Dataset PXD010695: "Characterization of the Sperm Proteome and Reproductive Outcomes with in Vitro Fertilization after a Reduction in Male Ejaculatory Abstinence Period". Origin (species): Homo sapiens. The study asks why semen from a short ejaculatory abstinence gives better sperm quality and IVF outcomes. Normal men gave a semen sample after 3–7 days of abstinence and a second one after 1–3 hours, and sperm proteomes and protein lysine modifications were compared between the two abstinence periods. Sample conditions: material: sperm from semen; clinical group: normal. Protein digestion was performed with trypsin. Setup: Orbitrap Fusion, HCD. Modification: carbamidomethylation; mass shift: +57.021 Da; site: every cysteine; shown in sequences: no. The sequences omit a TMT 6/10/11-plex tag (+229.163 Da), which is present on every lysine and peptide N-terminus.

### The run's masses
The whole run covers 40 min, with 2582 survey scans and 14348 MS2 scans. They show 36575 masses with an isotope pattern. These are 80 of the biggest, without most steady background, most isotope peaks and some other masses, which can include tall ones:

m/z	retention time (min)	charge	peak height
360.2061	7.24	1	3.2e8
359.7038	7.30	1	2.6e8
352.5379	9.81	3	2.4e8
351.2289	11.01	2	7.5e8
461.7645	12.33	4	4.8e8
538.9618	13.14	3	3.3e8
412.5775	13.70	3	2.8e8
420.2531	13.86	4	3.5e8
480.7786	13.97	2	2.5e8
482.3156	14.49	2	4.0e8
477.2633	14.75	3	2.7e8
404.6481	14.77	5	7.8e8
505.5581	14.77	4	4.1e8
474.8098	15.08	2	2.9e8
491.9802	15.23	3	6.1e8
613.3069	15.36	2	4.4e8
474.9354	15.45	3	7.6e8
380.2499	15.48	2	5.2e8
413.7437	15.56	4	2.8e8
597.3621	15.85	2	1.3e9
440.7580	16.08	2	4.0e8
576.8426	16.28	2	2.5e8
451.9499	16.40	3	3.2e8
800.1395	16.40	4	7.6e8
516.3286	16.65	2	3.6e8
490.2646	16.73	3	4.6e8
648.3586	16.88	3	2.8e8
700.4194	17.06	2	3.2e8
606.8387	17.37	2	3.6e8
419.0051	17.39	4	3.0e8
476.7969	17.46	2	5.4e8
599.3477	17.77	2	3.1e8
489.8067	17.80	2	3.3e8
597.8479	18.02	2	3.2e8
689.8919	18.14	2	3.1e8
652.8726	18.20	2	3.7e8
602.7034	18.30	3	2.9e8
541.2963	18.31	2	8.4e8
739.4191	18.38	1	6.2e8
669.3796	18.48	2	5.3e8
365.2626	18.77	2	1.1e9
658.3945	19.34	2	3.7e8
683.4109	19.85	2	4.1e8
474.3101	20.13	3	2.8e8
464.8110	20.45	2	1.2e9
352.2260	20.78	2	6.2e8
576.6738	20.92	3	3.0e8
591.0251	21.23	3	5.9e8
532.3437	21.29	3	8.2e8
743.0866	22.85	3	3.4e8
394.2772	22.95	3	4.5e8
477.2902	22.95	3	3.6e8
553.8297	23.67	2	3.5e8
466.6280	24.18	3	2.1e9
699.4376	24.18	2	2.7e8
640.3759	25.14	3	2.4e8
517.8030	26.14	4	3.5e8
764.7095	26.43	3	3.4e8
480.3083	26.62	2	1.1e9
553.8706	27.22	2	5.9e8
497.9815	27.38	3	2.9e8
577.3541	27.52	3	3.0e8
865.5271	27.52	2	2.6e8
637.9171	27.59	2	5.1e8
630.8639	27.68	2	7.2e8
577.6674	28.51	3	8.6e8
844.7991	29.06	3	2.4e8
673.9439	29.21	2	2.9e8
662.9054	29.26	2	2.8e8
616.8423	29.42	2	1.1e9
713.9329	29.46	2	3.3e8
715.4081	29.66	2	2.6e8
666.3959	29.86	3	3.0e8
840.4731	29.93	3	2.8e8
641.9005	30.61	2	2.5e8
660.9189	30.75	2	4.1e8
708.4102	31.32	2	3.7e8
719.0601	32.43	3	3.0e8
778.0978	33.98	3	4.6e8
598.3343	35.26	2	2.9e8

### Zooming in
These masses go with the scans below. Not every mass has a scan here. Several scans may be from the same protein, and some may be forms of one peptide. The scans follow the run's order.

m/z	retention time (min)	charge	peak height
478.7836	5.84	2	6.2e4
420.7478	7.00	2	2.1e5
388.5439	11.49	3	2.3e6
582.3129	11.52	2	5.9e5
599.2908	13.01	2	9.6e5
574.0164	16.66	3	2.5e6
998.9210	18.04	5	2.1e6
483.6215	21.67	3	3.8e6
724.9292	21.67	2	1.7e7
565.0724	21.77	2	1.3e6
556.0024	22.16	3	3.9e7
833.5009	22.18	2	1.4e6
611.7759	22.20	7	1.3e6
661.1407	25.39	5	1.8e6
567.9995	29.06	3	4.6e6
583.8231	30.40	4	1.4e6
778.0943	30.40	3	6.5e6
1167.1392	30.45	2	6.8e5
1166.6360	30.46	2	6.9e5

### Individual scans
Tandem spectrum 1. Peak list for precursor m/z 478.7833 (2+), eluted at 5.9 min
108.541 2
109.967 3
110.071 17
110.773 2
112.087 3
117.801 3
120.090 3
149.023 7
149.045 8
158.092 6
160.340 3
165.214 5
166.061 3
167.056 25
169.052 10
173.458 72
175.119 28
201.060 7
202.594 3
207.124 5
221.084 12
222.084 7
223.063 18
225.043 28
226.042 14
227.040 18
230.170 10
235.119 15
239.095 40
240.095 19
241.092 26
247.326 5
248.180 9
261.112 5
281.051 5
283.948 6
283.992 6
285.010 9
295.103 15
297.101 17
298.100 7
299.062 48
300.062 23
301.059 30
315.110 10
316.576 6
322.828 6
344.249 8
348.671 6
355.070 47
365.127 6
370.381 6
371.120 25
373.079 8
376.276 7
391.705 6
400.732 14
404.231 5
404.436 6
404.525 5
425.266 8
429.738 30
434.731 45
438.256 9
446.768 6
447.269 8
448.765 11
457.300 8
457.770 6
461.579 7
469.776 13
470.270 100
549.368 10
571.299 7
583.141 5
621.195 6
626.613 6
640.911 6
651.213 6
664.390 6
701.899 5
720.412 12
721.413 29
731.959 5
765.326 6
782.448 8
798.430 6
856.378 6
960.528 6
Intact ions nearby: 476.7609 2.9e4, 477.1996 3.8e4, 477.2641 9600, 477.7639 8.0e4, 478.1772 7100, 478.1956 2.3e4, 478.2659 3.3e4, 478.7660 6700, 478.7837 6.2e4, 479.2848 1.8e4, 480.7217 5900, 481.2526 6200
Candidate: no reliable match

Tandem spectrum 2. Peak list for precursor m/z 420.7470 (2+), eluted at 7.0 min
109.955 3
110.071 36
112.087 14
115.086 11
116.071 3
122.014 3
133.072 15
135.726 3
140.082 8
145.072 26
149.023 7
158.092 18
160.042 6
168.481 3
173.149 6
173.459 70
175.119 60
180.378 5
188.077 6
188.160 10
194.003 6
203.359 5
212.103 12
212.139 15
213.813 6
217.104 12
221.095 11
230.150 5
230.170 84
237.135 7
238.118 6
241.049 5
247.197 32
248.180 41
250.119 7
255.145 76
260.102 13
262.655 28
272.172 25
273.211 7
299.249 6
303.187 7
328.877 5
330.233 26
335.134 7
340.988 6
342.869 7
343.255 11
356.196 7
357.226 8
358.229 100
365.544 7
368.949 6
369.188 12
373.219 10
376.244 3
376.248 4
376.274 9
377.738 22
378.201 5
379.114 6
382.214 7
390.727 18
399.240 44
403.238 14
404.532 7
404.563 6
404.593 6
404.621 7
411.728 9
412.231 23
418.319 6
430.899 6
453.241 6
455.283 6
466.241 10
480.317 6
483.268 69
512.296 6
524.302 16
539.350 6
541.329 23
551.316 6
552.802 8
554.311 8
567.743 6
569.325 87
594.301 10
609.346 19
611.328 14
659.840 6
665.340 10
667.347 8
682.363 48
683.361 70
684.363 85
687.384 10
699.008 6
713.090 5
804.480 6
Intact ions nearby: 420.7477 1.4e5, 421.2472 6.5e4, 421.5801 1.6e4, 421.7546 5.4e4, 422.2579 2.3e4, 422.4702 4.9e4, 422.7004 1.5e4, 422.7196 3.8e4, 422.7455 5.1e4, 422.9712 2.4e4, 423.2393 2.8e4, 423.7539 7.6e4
Candidate: GAPGGPR [near certain]
Source protein: WAP four-disulfide core domain protein 1 (WFDC1, Q9HC57) (or a close relative)
Interpreted peaks:
* 112.09 = immonium R-NH3
* 158.09 = y1-NH3
* 175.12 = y1
* 212.10 = int(PGG)
* 230.17 = cleaved tag
* 255.15 = y2-NH3
* 272.17 = y2
* 330.23 = a2
* 358.23 = b2
* 369.19 = y4-NH3
* 412.23 = precursor-NH3++
* 455.28 = b3
* 466.24 = y5-NH3
* 483.27 = y5
* 541.33 = a5
* 551.32 = b5-H2O
* 554.31 = y6
* 569.33 = b5

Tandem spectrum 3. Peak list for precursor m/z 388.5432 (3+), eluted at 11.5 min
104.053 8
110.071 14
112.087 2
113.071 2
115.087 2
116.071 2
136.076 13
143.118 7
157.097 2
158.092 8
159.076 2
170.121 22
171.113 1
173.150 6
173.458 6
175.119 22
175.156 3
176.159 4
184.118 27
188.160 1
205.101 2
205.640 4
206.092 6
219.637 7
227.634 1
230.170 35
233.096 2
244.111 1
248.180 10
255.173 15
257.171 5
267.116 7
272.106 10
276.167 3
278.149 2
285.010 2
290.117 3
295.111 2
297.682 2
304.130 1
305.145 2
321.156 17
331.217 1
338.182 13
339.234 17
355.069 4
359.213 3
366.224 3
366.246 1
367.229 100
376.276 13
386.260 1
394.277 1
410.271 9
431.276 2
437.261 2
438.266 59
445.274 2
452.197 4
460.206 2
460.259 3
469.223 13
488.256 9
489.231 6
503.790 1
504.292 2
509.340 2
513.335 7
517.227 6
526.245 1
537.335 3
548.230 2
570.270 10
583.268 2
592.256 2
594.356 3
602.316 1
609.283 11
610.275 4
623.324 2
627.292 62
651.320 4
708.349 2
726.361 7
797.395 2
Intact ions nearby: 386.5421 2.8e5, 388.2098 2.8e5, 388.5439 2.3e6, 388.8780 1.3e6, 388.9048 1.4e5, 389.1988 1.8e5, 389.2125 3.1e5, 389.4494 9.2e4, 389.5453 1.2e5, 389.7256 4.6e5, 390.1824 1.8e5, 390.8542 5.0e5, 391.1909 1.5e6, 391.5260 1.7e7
Candidate: HAVGTMYR [near certain]
Source protein: Mitochondrial thiamine pyrophosphate carrier (SLC25A19, Q9HC21)
Interpreted peaks:
* 104.05 = immonium M
* 110.07 = immonium H
* 112.09 = immonium R-NH3
* 136.08 = immonium Y
* 143.12 = int(AV-CO)
* 157.10 = int(VG)
* 158.09 = y1-NH3
* 159.08 = int(GT)
* 171.11 = int(AV)
* 175.12 = y1
* 184.12 = b1++
* 205.10 = int(TM-CO)
* 219.64 = b2++
* 230.17 = cleaved tag
* 233.10 = int(TM)
* 267.12 = int(MY-CO)
* 272.11 = int(GTM-H2O)
* 290.12 = int(GTM)
* 295.11 = int(MY)
* 297.68 = b4++
* 305.15 = y5-H2O++
* 321.16 = y2-NH3
* 338.18 = y2
* 339.23 = a1
* 367.23 = b1
* 410.27 = a2
* 438.27 = b2
* 452.20 = y3-NH3
* 469.22 = y3
* 509.34 = a3
* 537.34 = b3
* 570.27 = y4
* 594.36 = b4
* 609.28 = y5-H2O
* 627.29 = y5
* 708.35 = y6-H2O
* 726.36 = y6
* 797.40 = y7

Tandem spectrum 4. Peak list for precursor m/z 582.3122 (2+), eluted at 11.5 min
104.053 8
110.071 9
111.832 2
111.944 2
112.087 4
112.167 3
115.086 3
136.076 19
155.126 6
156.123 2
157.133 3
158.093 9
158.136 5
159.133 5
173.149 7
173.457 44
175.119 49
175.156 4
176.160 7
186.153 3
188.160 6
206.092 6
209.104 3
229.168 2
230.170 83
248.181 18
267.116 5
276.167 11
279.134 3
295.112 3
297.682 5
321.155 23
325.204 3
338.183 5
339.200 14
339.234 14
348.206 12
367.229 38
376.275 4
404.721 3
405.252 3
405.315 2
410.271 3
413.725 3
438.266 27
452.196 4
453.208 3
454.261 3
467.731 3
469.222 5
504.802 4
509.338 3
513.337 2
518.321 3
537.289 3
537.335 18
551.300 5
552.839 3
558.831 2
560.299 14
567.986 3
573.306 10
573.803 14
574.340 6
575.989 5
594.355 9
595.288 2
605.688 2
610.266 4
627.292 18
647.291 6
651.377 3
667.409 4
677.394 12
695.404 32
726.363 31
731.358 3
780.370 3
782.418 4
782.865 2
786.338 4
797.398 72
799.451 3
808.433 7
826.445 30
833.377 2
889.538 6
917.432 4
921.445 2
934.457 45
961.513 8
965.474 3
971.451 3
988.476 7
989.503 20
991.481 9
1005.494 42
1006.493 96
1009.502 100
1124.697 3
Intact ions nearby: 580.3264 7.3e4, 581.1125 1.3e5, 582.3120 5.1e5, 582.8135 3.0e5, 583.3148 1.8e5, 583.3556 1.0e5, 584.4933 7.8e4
The same neutral mass as scan 3, in a different charge state and at about the same time. The peaks in common include scan 3's b4, b4++, y1, y2, y3, y5, y6 and y7.
Candidate: HAVGTMYR [near certain]
Source protein: Mitochondrial thiamine pyrophosphate carrier (SLC25A19, Q9HC21)
Interpreted peaks:
* 104.05 = immonium M
* 110.07 = immonium H
* 112.09 = immonium R-NH3
* 136.08 = immonium Y
* 158.09 = y1-NH3
* 175.12 = y1
* 230.17 = cleaved tag
* 267.12 = int(MY-CO)
* 295.11 = int(MY)
* 297.68 = b4++
* 321.16 = y2-NH3
* 338.18 = y2
* 339.20 = b5-H2O++
* 339.23 = a1
* 348.21 = b5++
* 367.23 = b1
* 404.72 = b6-H2O++
* 410.27 = a2
* 413.73 = b6++
* 438.27 = b2
* 452.20 = y3-NH3
* 469.22 = y3
* 509.34 = a3
* 537.34 = b3
* 573.31 = precursor-H2O++
* 573.80 = precursor-NH3++
* 594.36 = b4
* 610.27 = y5-NH3
* 627.29 = y5
* 667.41 = a5
* 677.39 = b5-H2O
* 695.40 = b5
* 726.36 = y6
* 780.37 = y7-NH3
* 797.40 = y7
* 808.43 = b6-H2O
* 826.45 = b6
* 961.51 = a7
* 989.50 = b7

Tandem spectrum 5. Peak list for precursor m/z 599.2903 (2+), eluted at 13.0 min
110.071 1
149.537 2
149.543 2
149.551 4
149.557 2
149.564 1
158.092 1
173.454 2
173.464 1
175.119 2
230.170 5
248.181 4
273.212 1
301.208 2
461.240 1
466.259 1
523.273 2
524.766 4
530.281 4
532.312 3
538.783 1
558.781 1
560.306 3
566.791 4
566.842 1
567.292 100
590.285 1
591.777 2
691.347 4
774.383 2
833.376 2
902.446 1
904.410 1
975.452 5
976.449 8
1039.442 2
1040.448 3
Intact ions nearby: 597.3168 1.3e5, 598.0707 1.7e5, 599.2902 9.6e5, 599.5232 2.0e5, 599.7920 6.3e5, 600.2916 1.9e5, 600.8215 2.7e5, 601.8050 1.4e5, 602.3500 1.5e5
Candidate: ACVMM(ox)QGR [very likely]
Source protein: Purine nucleoside phosphorylase (PNP, P00491)
Interpreted peaks:
* 158.09 = y1-NH3
* 175.12 = y1
* 230.17 = cleaved tag
* 273.21 = a1
* 301.21 = b1
* 461.24 = b2
* 532.31 = a3
* 560.31 = b3
* 567.29 = precursor-CH4SO++
* 590.29 = precursor-H2O++
* 691.35 = b4
* 774.38 = b5-CH4SO
* 833.38 = y7-CH4SO
* 902.45 = b6-CH4SO

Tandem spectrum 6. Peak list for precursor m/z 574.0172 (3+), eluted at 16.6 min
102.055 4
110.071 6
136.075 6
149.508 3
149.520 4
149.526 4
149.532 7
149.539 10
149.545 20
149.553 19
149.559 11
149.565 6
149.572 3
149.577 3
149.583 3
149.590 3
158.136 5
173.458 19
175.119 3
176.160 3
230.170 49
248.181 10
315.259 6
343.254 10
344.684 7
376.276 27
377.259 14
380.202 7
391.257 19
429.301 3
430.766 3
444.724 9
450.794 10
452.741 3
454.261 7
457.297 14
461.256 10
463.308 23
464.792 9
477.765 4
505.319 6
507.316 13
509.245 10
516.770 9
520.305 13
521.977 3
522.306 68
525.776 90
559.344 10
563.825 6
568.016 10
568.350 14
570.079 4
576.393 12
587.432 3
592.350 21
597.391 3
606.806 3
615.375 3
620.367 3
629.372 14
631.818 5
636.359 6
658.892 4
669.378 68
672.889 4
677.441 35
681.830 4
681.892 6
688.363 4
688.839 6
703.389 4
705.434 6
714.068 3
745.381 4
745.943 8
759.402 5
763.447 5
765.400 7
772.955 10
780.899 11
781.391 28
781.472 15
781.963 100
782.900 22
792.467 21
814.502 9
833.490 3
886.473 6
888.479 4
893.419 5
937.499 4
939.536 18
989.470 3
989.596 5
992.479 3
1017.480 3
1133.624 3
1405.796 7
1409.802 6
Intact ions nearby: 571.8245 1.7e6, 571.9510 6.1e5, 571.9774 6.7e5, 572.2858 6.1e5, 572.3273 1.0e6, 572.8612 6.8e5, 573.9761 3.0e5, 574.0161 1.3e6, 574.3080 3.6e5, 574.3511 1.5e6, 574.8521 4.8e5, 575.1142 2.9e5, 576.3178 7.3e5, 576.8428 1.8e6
Candidate: KGHFDTLSK [near certain]
Source protein: Protein S100-A12 (S100A12, P80511)
Interpreted peaks:
* 110.07 = immonium H
* 230.17 = cleaved tag
* 376.28 = y1
* 391.26 = b3++
* 463.31 = y2
* 464.79 = b4++
* 522.31 = b5++
* 563.83 = b6-H2O++
* 568.02 = precursor-H2O+++
* 568.35 = precursor-H2O+++ isotope
* 576.39 = y3
* 587.43 = b1
* 620.37 = b7-H2O++
* 629.37 = b7++
* 672.89 = b8++
* 677.44 = y4
* 792.47 = y5
* 939.54 = y6
* 1133.62 = y8

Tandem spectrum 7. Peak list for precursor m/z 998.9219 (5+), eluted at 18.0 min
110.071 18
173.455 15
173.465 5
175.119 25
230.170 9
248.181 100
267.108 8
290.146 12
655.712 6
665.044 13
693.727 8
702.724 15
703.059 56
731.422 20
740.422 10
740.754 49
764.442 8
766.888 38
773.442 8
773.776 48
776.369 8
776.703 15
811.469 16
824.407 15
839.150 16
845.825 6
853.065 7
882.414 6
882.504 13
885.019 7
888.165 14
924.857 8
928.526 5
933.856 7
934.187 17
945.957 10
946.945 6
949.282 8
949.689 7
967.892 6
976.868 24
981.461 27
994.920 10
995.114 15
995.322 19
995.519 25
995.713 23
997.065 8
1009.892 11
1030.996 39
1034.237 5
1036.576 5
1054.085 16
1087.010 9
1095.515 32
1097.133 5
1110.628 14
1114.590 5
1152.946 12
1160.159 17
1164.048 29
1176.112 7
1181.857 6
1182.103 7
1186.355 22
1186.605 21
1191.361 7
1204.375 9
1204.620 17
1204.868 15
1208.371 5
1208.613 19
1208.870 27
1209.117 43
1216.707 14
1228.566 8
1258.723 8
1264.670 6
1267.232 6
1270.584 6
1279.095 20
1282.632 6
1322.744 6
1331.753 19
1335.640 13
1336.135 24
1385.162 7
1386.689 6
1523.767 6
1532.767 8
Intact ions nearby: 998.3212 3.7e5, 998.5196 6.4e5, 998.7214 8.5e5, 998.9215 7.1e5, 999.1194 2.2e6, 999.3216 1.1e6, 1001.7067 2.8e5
Candidate: unknown

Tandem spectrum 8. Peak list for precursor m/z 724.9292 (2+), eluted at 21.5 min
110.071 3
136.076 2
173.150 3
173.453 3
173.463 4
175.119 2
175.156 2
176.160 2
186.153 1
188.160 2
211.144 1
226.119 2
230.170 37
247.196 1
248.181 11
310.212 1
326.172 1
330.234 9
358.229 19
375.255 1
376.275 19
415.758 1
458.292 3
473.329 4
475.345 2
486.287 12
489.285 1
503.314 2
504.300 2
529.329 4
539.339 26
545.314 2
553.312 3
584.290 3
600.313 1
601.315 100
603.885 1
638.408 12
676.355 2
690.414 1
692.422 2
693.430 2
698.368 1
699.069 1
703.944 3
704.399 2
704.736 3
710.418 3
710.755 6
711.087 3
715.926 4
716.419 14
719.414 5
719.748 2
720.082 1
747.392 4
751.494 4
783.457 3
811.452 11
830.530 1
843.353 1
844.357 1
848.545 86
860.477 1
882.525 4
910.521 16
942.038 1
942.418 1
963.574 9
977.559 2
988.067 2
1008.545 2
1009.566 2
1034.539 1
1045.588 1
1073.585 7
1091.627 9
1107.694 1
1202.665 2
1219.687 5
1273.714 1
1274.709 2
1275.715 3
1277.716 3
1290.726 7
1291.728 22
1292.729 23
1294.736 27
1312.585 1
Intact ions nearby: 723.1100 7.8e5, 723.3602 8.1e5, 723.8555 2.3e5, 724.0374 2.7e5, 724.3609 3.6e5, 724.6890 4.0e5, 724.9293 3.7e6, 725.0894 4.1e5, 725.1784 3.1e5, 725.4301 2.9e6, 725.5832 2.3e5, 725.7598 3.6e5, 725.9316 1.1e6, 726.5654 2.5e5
Candidate: QQDPLVYK [near certain]
Source protein: Long-chain-fatty-acid--CoA ligase ACSBG2 (ACSBG2, Q5FVE4)
Interpreted peaks:
* 136.08 = immonium Y
* 211.14 = int(PL)
* 230.17 = cleaved tag
* 310.21 = int(PLV)
* 326.17 = int(DPL)
* 330.23 = a1
* 358.23 = b1
* 376.28 = y1
* 458.29 = a2
* 486.29 = b2
* 539.34 = y2
* 584.29 = b3-NH3
* 601.32 = b3
* 638.41 = y3
* 698.37 = b4
* 715.93 = precursor-H2O++
* 716.42 = precursor-NH3++
* 751.49 = y4
* 783.46 = a5
* 811.45 = b5
* 848.55 = y5
* 882.53 = a6
* 910.52 = b6
* 963.57 = y6
* 1045.59 = a7
* 1073.59 = b7
* 1091.63 = y7

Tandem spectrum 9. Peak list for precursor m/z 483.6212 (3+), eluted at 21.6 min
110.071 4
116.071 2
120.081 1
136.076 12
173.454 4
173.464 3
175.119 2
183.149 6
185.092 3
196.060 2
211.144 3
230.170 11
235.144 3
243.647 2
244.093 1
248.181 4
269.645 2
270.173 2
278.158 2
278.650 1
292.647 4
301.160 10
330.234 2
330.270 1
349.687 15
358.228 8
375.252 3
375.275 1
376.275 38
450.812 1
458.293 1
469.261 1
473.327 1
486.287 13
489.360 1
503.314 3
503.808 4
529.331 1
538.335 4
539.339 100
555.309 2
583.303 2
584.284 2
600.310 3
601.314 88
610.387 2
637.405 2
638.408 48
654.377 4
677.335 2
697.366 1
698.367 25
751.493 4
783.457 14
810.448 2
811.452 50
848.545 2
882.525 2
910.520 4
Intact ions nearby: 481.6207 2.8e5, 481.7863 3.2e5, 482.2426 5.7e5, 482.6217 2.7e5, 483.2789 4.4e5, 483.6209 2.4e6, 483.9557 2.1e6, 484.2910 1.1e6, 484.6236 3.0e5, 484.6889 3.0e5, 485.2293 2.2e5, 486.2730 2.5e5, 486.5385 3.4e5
Same neutral mass as scan 8, at another charge and at about the same time. Shared peaks include scan 8's b4, b5, b6, y1, y2, y3, y4 and y5.
Candidate: QQDPLVYK [near certain]
Source protein: Long-chain-fatty-acid--CoA ligase ACSBG2 (ACSBG2, Q5FVE4)
Interpreted peaks:
* 136.08 = immonium Y
* 183.15 = int(PL-CO)
* 211.14 = int(PL)
* 230.17 = cleaved tag
* 244.09 = int(QD)
* 270.17 = y2++
* 330.23 = a1
* 358.23 = b1
* 376.28 = y1
* 458.29 = a2
* 469.26 = b2-NH3
* 486.29 = b2
* 539.34 = y2
* 583.30 = b3-H2O
* 584.28 = b3-NH3
* 601.31 = b3
* 638.41 = y3
* 698.37 = b4
* 751.49 = y4
* 783.46 = a5
* 811.45 = b5
* 848.55 = y5
* 882.53 = a6
* 910.52 = b6

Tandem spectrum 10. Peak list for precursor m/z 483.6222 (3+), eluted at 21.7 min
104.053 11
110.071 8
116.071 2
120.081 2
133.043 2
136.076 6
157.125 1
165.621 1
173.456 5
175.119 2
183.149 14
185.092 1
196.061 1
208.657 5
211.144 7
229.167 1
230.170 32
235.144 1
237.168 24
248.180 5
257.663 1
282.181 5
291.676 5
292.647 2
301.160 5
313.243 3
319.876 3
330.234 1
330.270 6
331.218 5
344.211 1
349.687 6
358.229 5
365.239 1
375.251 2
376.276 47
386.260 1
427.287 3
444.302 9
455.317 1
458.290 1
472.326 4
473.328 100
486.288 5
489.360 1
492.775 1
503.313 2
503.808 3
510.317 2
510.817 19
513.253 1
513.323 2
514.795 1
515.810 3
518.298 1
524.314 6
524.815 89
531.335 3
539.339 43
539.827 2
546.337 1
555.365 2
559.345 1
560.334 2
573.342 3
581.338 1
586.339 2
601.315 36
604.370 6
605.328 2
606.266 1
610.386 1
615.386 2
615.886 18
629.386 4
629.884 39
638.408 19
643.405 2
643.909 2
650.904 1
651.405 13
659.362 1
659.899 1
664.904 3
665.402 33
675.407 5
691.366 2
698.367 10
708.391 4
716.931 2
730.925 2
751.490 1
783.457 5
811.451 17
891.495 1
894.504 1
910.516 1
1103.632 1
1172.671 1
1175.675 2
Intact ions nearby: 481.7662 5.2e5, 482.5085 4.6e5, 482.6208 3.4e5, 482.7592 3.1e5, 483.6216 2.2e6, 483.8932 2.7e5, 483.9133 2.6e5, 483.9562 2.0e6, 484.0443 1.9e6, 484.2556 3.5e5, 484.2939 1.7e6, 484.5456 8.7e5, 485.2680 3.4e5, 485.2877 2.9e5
Same neutral mass as scan 8, in a different charge state and at about the same time. Recurring here: that scan's b3, b4, b5, b6, y1, y2, y3 and y4.
Candidate: QQDPLVYK [near certain]
Source protein: Long-chain-fatty-acid--CoA ligase ACSBG2 (ACSBG2, Q5FVE4)
Interpreted peaks:
* 136.08 = immonium Y
* 230.17 = cleaved tag
* 330.23 = a1
* 358.23 = b1
* 376.28 = y1
* 458.29 = a2
* 486.29 = b2
* 539.34 = y2
* 601.32 = b3
* 638.41 = y3
* 698.37 = b4
* 751.49 = y4
* 783.46 = a5
* 811.45 = b5
* 910.52 = b6
Another precursor seems to contribute: TISCKPLAMPK, charge 4, m/z 484.04; its peaks: b2 444.30, y2 473.33, b3 531.34, y3 604.37, y4 675.41, b4 691.37

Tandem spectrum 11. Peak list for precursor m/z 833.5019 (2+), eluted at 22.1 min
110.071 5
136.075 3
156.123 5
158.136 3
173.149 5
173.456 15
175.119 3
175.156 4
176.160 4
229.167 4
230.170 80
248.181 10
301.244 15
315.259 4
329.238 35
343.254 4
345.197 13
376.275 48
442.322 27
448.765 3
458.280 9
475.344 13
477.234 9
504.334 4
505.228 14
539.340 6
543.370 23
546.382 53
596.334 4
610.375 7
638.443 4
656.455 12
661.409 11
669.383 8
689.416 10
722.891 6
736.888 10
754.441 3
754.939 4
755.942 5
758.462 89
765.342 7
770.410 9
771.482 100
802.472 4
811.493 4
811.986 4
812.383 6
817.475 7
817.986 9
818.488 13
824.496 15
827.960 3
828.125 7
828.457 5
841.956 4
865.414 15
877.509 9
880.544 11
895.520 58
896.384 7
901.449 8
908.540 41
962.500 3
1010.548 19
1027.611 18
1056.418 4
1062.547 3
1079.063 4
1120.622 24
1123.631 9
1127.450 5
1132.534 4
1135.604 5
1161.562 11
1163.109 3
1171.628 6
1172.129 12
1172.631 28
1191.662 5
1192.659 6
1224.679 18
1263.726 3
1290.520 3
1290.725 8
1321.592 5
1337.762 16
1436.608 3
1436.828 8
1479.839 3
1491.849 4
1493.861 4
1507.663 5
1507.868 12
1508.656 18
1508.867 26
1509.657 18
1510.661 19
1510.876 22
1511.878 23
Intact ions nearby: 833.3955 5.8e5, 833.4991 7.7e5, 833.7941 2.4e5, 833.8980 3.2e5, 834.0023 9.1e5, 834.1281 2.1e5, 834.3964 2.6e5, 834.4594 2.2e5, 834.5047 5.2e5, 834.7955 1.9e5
Candidate: VLTLDHPDAVK [near certain]
Source protein: Geranylgeranyl pyrophosphate synthase (GGPS1, O95749)
Interpreted peaks:
* 110.07 = immonium H
* 230.17 = cleaved tag
* 301.24 = a1
* 329.24 = b1
* 376.28 = y1
* 442.32 = b2
* 475.34 = y2
* 543.37 = b3
* 546.38 = y3
* 596.33 = b9++
* 638.44 = b4-H2O
* 656.46 = b4
* 661.41 = y4
* 669.38 = y10++
* 758.46 = y5
* 771.48 = b5
* 824.50 = precursor-H2O++
* 877.51 = y6-H2O
* 880.54 = a6
* 895.52 = y6
* 908.54 = b6
* 1010.55 = y7
* 1120.62 = b8
* 1123.63 = y8
* 1191.66 = b9
* 1192.66 = b9 isotope
* 1224.68 = y9
* 1290.73 = b10
* 1337.76 = y10
Another precursor seems to contribute: IDEYDYSKPIQGQQK, charge 3, m/z 833.79; its peaks: b2 458.28, y2 504.33, y4 689.42, y5 817.48, b5 865.41, y7 1027.61

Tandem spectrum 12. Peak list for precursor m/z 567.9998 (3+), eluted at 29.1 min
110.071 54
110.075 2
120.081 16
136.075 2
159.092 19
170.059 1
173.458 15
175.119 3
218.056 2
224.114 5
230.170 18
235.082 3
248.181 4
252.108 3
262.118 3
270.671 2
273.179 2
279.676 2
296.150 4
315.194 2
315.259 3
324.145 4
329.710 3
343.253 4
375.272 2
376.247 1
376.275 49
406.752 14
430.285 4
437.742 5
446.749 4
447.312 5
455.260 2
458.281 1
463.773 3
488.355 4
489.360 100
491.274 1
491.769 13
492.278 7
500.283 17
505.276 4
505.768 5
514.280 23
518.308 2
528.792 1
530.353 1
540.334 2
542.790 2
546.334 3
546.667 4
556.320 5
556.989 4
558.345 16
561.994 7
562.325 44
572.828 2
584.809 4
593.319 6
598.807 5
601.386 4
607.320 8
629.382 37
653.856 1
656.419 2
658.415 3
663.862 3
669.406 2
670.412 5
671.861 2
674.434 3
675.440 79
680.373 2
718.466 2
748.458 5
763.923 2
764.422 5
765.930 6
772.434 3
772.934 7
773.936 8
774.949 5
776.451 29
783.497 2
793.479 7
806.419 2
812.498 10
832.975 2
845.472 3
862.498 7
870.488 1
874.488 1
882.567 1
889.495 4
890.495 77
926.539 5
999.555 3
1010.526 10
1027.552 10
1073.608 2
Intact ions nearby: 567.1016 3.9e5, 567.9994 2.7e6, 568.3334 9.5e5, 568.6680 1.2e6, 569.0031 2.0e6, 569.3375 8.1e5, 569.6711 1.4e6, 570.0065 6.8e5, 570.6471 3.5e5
Candidate: LSQAFNHWLK [near certain]
Source protein: Geranylgeranyl pyrophosphate synthase (GGPS1, O95749)
Interpreted peaks:
* 110.07 = immonium H
* 120.08 = immonium F
* 159.09 = immonium W
* 224.11 = int(NH-CO)
* 230.17 = cleaved tag
* 252.11 = int(NH)
* 262.12 = int(FN)
* 296.15 = int(HW-CO)
* 315.26 = a1
* 324.15 = int(HW)
* 329.71 = y3-NH3++
* 343.25 = b1
* 376.28 = y1
* 406.75 = y4++
* 430.29 = b2
* 455.26 = y5-NH3++
* 463.77 = y5++
* 489.36 = y2
* 505.28 = b7-H2O++
* 505.77 = b7-NH3++
* 514.28 = b7++
* 528.79 = y6-NH3++
* 530.35 = a3
* 540.33 = b3-H2O
* 558.35 = b3
* 561.99 = precursor-H2O+++
* 562.33 = precursor-NH3+++
* 572.83 = y7++
* 598.81 = b8-NH3++
* 601.39 = a4
* 607.32 = b8++
* 629.38 = b4
* 658.42 = y3-NH3
* 663.86 = b9++
* 671.86 = y9-NH3++
* 675.44 = y3
* 680.37 = y9++
* 748.46 = a5
* 776.45 = b5
* 812.50 = y4
* 862.50 = a6
* 890.50 = b6
* 926.54 = y5
* 999.56 = a7
* 1010.53 = b7-NH3
* 1027.55 = b7
* 1073.61 = y6

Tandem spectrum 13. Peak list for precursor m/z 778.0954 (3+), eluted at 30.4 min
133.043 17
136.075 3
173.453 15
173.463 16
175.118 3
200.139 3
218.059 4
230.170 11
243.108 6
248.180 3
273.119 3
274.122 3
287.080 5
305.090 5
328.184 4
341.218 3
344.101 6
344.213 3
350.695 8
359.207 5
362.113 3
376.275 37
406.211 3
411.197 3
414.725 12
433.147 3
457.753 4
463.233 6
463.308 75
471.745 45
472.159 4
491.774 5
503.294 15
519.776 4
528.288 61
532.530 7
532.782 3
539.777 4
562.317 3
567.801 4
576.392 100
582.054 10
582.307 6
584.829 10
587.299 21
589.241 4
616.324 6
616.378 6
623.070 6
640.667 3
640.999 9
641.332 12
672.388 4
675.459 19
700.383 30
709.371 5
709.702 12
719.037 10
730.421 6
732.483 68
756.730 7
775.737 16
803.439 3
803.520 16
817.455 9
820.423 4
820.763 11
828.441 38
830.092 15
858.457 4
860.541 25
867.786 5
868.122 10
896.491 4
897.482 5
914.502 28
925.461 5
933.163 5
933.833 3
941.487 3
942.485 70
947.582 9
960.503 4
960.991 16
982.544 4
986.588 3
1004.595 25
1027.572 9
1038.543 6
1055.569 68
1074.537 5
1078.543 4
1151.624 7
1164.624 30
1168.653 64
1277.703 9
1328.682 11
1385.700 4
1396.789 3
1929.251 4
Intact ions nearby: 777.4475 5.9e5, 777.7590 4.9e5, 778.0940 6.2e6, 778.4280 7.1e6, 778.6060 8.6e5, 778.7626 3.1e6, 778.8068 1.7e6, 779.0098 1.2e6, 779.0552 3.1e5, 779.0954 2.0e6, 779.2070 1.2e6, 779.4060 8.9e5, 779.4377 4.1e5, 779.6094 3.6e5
Candidate: NENLQNLLCGSGAGVISK [near certain]
Source protein: Mitochondrial thiamine pyrophosphate carrier (SLC25A19, Q9HC21)
Interpreted peaks:
* 133.04 = immonium C(cam)
* 218.06 = int(CG)
* 230.17 = cleaved tag
* 243.11 = int(QN)
* 273.12 = int(GSGA)
* 274.12 = int(LC)
* 287.08 = int(CGS-H2O)
* 305.09 = int(CGS)
* 341.22 = int(NLL)
* 344.21 = b1
* 362.11 = int(CGSG)
* 376.28 = y1
* 463.31 = y2
* 576.39 = y3
* 587.30 = b3
* 672.39 = a4
* 675.46 = y4
* 700.38 = b4
* 732.48 = y5
* 803.52 = y6
* 828.44 = b5
* 860.54 = y7
* 925.46 = b6-NH3
* 942.49 = b6
* 947.58 = y8
* 986.59 = y9-H2O
* 1004.60 = y9
* 1027.57 = a7
* 1038.54 = b7-NH3
* 1055.57 = b7
* 1151.62 = b8-NH3
* 1164.62 = y10
* 1168.65 = b8
* 1277.70 = y11
* 1328.68 = b9
* 1385.70 = b10

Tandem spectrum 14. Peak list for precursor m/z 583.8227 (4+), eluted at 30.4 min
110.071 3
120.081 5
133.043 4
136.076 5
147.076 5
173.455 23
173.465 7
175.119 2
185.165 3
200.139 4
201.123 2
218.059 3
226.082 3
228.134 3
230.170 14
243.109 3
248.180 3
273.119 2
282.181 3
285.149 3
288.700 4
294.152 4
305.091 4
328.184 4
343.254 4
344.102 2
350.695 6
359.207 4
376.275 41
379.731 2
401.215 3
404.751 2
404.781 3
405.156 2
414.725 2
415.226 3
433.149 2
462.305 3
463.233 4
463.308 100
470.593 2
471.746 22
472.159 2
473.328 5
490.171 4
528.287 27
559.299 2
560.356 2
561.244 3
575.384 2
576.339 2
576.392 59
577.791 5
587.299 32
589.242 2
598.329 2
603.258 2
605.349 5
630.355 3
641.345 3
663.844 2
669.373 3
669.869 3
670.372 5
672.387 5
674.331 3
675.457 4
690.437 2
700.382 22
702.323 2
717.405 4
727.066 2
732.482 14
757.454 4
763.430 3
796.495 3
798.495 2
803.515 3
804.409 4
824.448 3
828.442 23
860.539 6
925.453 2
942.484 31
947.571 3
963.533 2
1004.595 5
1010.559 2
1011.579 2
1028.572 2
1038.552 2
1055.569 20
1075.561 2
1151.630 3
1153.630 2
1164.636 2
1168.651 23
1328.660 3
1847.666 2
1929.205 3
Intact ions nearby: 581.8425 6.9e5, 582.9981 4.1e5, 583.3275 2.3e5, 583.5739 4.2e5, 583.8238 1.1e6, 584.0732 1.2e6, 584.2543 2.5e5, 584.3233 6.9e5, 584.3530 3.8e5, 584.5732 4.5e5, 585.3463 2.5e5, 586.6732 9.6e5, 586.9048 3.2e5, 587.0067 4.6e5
The same neutral mass as scan 13, in a different charge state and at about the same time. The peaks in common include that scan's y2, y3, y4, y5, y6, y7, y8 and y9.
Candidate: NENLQNLLCGSGAGVISK [near certain]
Source protein: Mitochondrial thiamine pyrophosphate carrier (SLC25A19, Q9HC21)
Interpreted peaks:
* 133.04 = immonium C(cam)
* 200.14 = int(NL-CO)
* 201.12 = int(IS)
* 218.06 = int(CG)
* 228.13 = int(NL)
* 230.17 = cleaved tag
* 243.11 = int(QN)
* 273.12 = int(GSGA)
* 288.70 = y3++
* 305.09 = int(CGS)
* 376.28 = y1
* 463.31 = y2
* 559.30 = a3
* 576.39 = y3
* 587.30 = b3
* 630.36 = y11-H2O++
* 672.39 = a4
* 675.46 = y4
* 700.38 = b4
* 732.48 = y5
* 803.52 = y6
* 828.44 = b5
* 860.54 = y7
* 925.45 = b6-NH3
* 942.48 = b6
* 947.57 = y8
* 1004.60 = y9
* 1055.57 = b7
* 1151.63 = b8-NH3
* 1168.65 = b8

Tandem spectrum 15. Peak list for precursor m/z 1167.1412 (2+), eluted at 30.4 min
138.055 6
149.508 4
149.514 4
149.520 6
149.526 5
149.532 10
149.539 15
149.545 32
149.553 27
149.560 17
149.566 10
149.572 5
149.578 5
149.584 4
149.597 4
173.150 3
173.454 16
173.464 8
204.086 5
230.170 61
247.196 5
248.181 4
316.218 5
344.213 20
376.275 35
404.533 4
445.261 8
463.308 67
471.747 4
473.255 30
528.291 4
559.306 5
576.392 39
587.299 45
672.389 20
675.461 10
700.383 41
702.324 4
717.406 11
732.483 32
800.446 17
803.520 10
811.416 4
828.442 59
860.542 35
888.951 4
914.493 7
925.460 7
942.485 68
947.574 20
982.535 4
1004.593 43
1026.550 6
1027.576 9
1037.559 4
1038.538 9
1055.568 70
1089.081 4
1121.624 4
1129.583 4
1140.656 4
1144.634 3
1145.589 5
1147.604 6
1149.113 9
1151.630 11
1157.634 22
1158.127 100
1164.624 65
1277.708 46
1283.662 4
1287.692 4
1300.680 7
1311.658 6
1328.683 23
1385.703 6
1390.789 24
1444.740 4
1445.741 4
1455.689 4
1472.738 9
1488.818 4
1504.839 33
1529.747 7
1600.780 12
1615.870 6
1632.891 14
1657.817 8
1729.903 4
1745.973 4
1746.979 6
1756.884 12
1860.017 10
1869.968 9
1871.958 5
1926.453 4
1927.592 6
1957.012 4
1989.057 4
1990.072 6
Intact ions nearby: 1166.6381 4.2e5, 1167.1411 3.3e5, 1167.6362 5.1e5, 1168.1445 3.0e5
Candidate: NENLQNLLCGSGAGVISK selected as M+1 [near certain]
Source protein: Mitochondrial thiamine pyrophosphate carrier (SLC25A19, Q9HC21)
Interpreted peaks:
* 230.17 = cleaved tag
* 316.22 = a1
* 344.21 = b1
* 376.28 = y1
* 445.26 = a2
* 463.31 = y2
* 473.26 = b2
* 559.31 = a3
* 576.39 = y3
* 587.30 = b3
* 672.39 = a4
* 675.46 = y4
* 700.38 = b4
* 732.48 = y5
* 800.45 = a5
* 803.52 = y6
* 811.42 = b5-NH3
* 828.44 = b5
* 860.54 = y7
* 914.49 = a6
* 925.46 = b6-NH3
* 942.49 = b6
* 947.57 = y8
* 1004.59 = y9
* 1027.58 = a7
* 1037.56 = b7-H2O
* 1038.54 = b7-NH3
* 1055.57 = b7
* 1147.60 = y10-NH3
* 1151.63 = b8-NH3
* 1157.63 = precursor-H2O++
* 1158.13 = precursor-NH3++
* 1164.62 = y10
* 1277.71 = y11
* 1300.68 = a9
* 1311.66 = b9-NH3
* 1328.68 = b9
* 1385.70 = b10
* 1390.79 = y12
* 1444.74 = a11
* 1445.74 = a11 isotope
* 1472.74 = b11
* 1504.84 = y13
* 1529.75 = b12
* 1615.87 = y14-NH3
* 1632.89 = y14
* 1657.82 = b14
* 1745.97 = y15
* 1746.98 = y15 isotope
* 1756.88 = b15
* 1860.02 = y16
* 1869.97 = b16
* 1957.01 = b17
* 1989.06 = y17
* 1990.07 = y17 isotope

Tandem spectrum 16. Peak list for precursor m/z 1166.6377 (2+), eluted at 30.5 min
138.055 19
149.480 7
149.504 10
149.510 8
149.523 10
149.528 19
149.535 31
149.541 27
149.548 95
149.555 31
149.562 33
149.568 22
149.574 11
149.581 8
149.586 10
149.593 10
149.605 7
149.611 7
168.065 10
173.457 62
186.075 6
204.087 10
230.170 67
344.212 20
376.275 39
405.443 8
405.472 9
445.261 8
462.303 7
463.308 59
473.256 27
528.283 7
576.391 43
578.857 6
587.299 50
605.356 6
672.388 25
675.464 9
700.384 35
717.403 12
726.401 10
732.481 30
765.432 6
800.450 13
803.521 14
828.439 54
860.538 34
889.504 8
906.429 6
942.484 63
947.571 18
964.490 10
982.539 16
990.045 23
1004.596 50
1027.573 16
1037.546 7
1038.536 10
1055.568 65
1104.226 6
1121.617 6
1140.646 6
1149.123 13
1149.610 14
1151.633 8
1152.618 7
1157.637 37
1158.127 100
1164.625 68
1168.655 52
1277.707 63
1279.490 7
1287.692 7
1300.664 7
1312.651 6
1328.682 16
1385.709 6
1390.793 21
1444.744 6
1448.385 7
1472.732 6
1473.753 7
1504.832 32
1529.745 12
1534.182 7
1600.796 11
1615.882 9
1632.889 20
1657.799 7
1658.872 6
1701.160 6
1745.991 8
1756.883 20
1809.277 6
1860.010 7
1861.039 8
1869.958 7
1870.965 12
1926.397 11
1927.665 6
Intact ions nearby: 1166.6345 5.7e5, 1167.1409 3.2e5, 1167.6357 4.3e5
Same neutral mass as scan 14, in a different charge state and at about the same time. The peaks in common include that scan's y2, y3, y4, y5, y6, y7, y8 and y9.
Candidate: NENLQNLLCGSGAGVISK [near certain]
Source protein: Mitochondrial thiamine pyrophosphate carrier (SLC25A19, Q9HC21)
Interpreted peaks:
* 230.17 = cleaved tag
* 344.21 = b1
* 376.28 = y1
* 445.26 = a2
* 463.31 = y2
* 473.26 = b2
* 576.39 = y3
* 587.30 = b3
* 672.39 = a4
* 675.46 = y4
* 700.38 = b4
* 732.48 = y5
* 800.45 = a5
* 803.52 = y6
* 828.44 = b5
* 860.54 = y7
* 942.48 = b6
* 947.57 = y8
* 1004.60 = y9
* 1027.57 = a7
* 1037.55 = b7-H2O
* 1038.54 = b7-NH3
* 1055.57 = b7
* 1151.63 = b8-NH3
* 1157.64 = precursor-H2O++
* 1158.13 = precursor-NH3++
* 1164.63 = y10
* 1168.66 = b8
* 1277.71 = y11
* 1328.68 = b9
* 1385.71 = b10
* 1390.79 = y12
* 1444.74 = a11
* 1472.73 = b11
* 1504.83 = y13
* 1529.75 = b12
* 1600.80 = b13
* 1615.88 = y14-NH3
* 1632.89 = y14
* 1657.80 = b14
* 1745.99 = y15
* 1756.88 = b15
* 1860.01 = y16
* 1869.96 = b16
* 1870.97 = b16 isotope

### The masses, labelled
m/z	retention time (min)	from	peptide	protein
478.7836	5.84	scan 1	unlabelled	-
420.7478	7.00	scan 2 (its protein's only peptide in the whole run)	GAPGGPR	WFDC1 (or a close relative) (rests on one peptide)
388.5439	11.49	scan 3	HAVGTMYR	SLC25A19
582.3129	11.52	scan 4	HAVGTMYR	SLC25A19
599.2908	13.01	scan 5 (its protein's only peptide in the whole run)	ACVMM(ox)QGR	PNP (rests on one peptide)
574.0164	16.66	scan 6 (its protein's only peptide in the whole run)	KGHFDTLSK	S100A12 (rests on one peptide)
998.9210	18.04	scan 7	unlabelled	-
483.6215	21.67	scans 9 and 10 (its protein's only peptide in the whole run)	QQDPLVYK	ACSBG2 (rests on one peptide)
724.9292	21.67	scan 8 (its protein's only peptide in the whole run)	QQDPLVYK	ACSBG2 (rests on one peptide)
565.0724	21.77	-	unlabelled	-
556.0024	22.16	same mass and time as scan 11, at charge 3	VLTLDHPDAVK	GGPS1
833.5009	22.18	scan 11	VLTLDHPDAVK	GGPS1
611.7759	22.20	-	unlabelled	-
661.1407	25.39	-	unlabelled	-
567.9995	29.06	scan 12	LSQAFNHWLK	GGPS1
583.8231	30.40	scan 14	NENLQNLLCGSGAGVISK	SLC25A19
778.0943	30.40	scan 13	NENLQNLLCGSGAGVISK	SLC25A19
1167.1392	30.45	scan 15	NENLQNLLCGSGAGVISK selected as M+1	SLC25A19
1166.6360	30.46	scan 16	NENLQNLLCGSGAGVISK	SLC25A19

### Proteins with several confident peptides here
- Scans 3, 4, 13, 14, 15 and 16: 2 peptides of Mitochondrial thiamine pyrophosphate carrier (SLC25A19, Q9HC21). These scans cover residues 160-167 and 214-231 of its 320 residues.
- Scans 11 and 12: 2 peptides of Geranylgeranyl pyrophosphate synthase (GGPS1, O95749). These scans cover residues 31-40 and 103-113 of its 300 residues.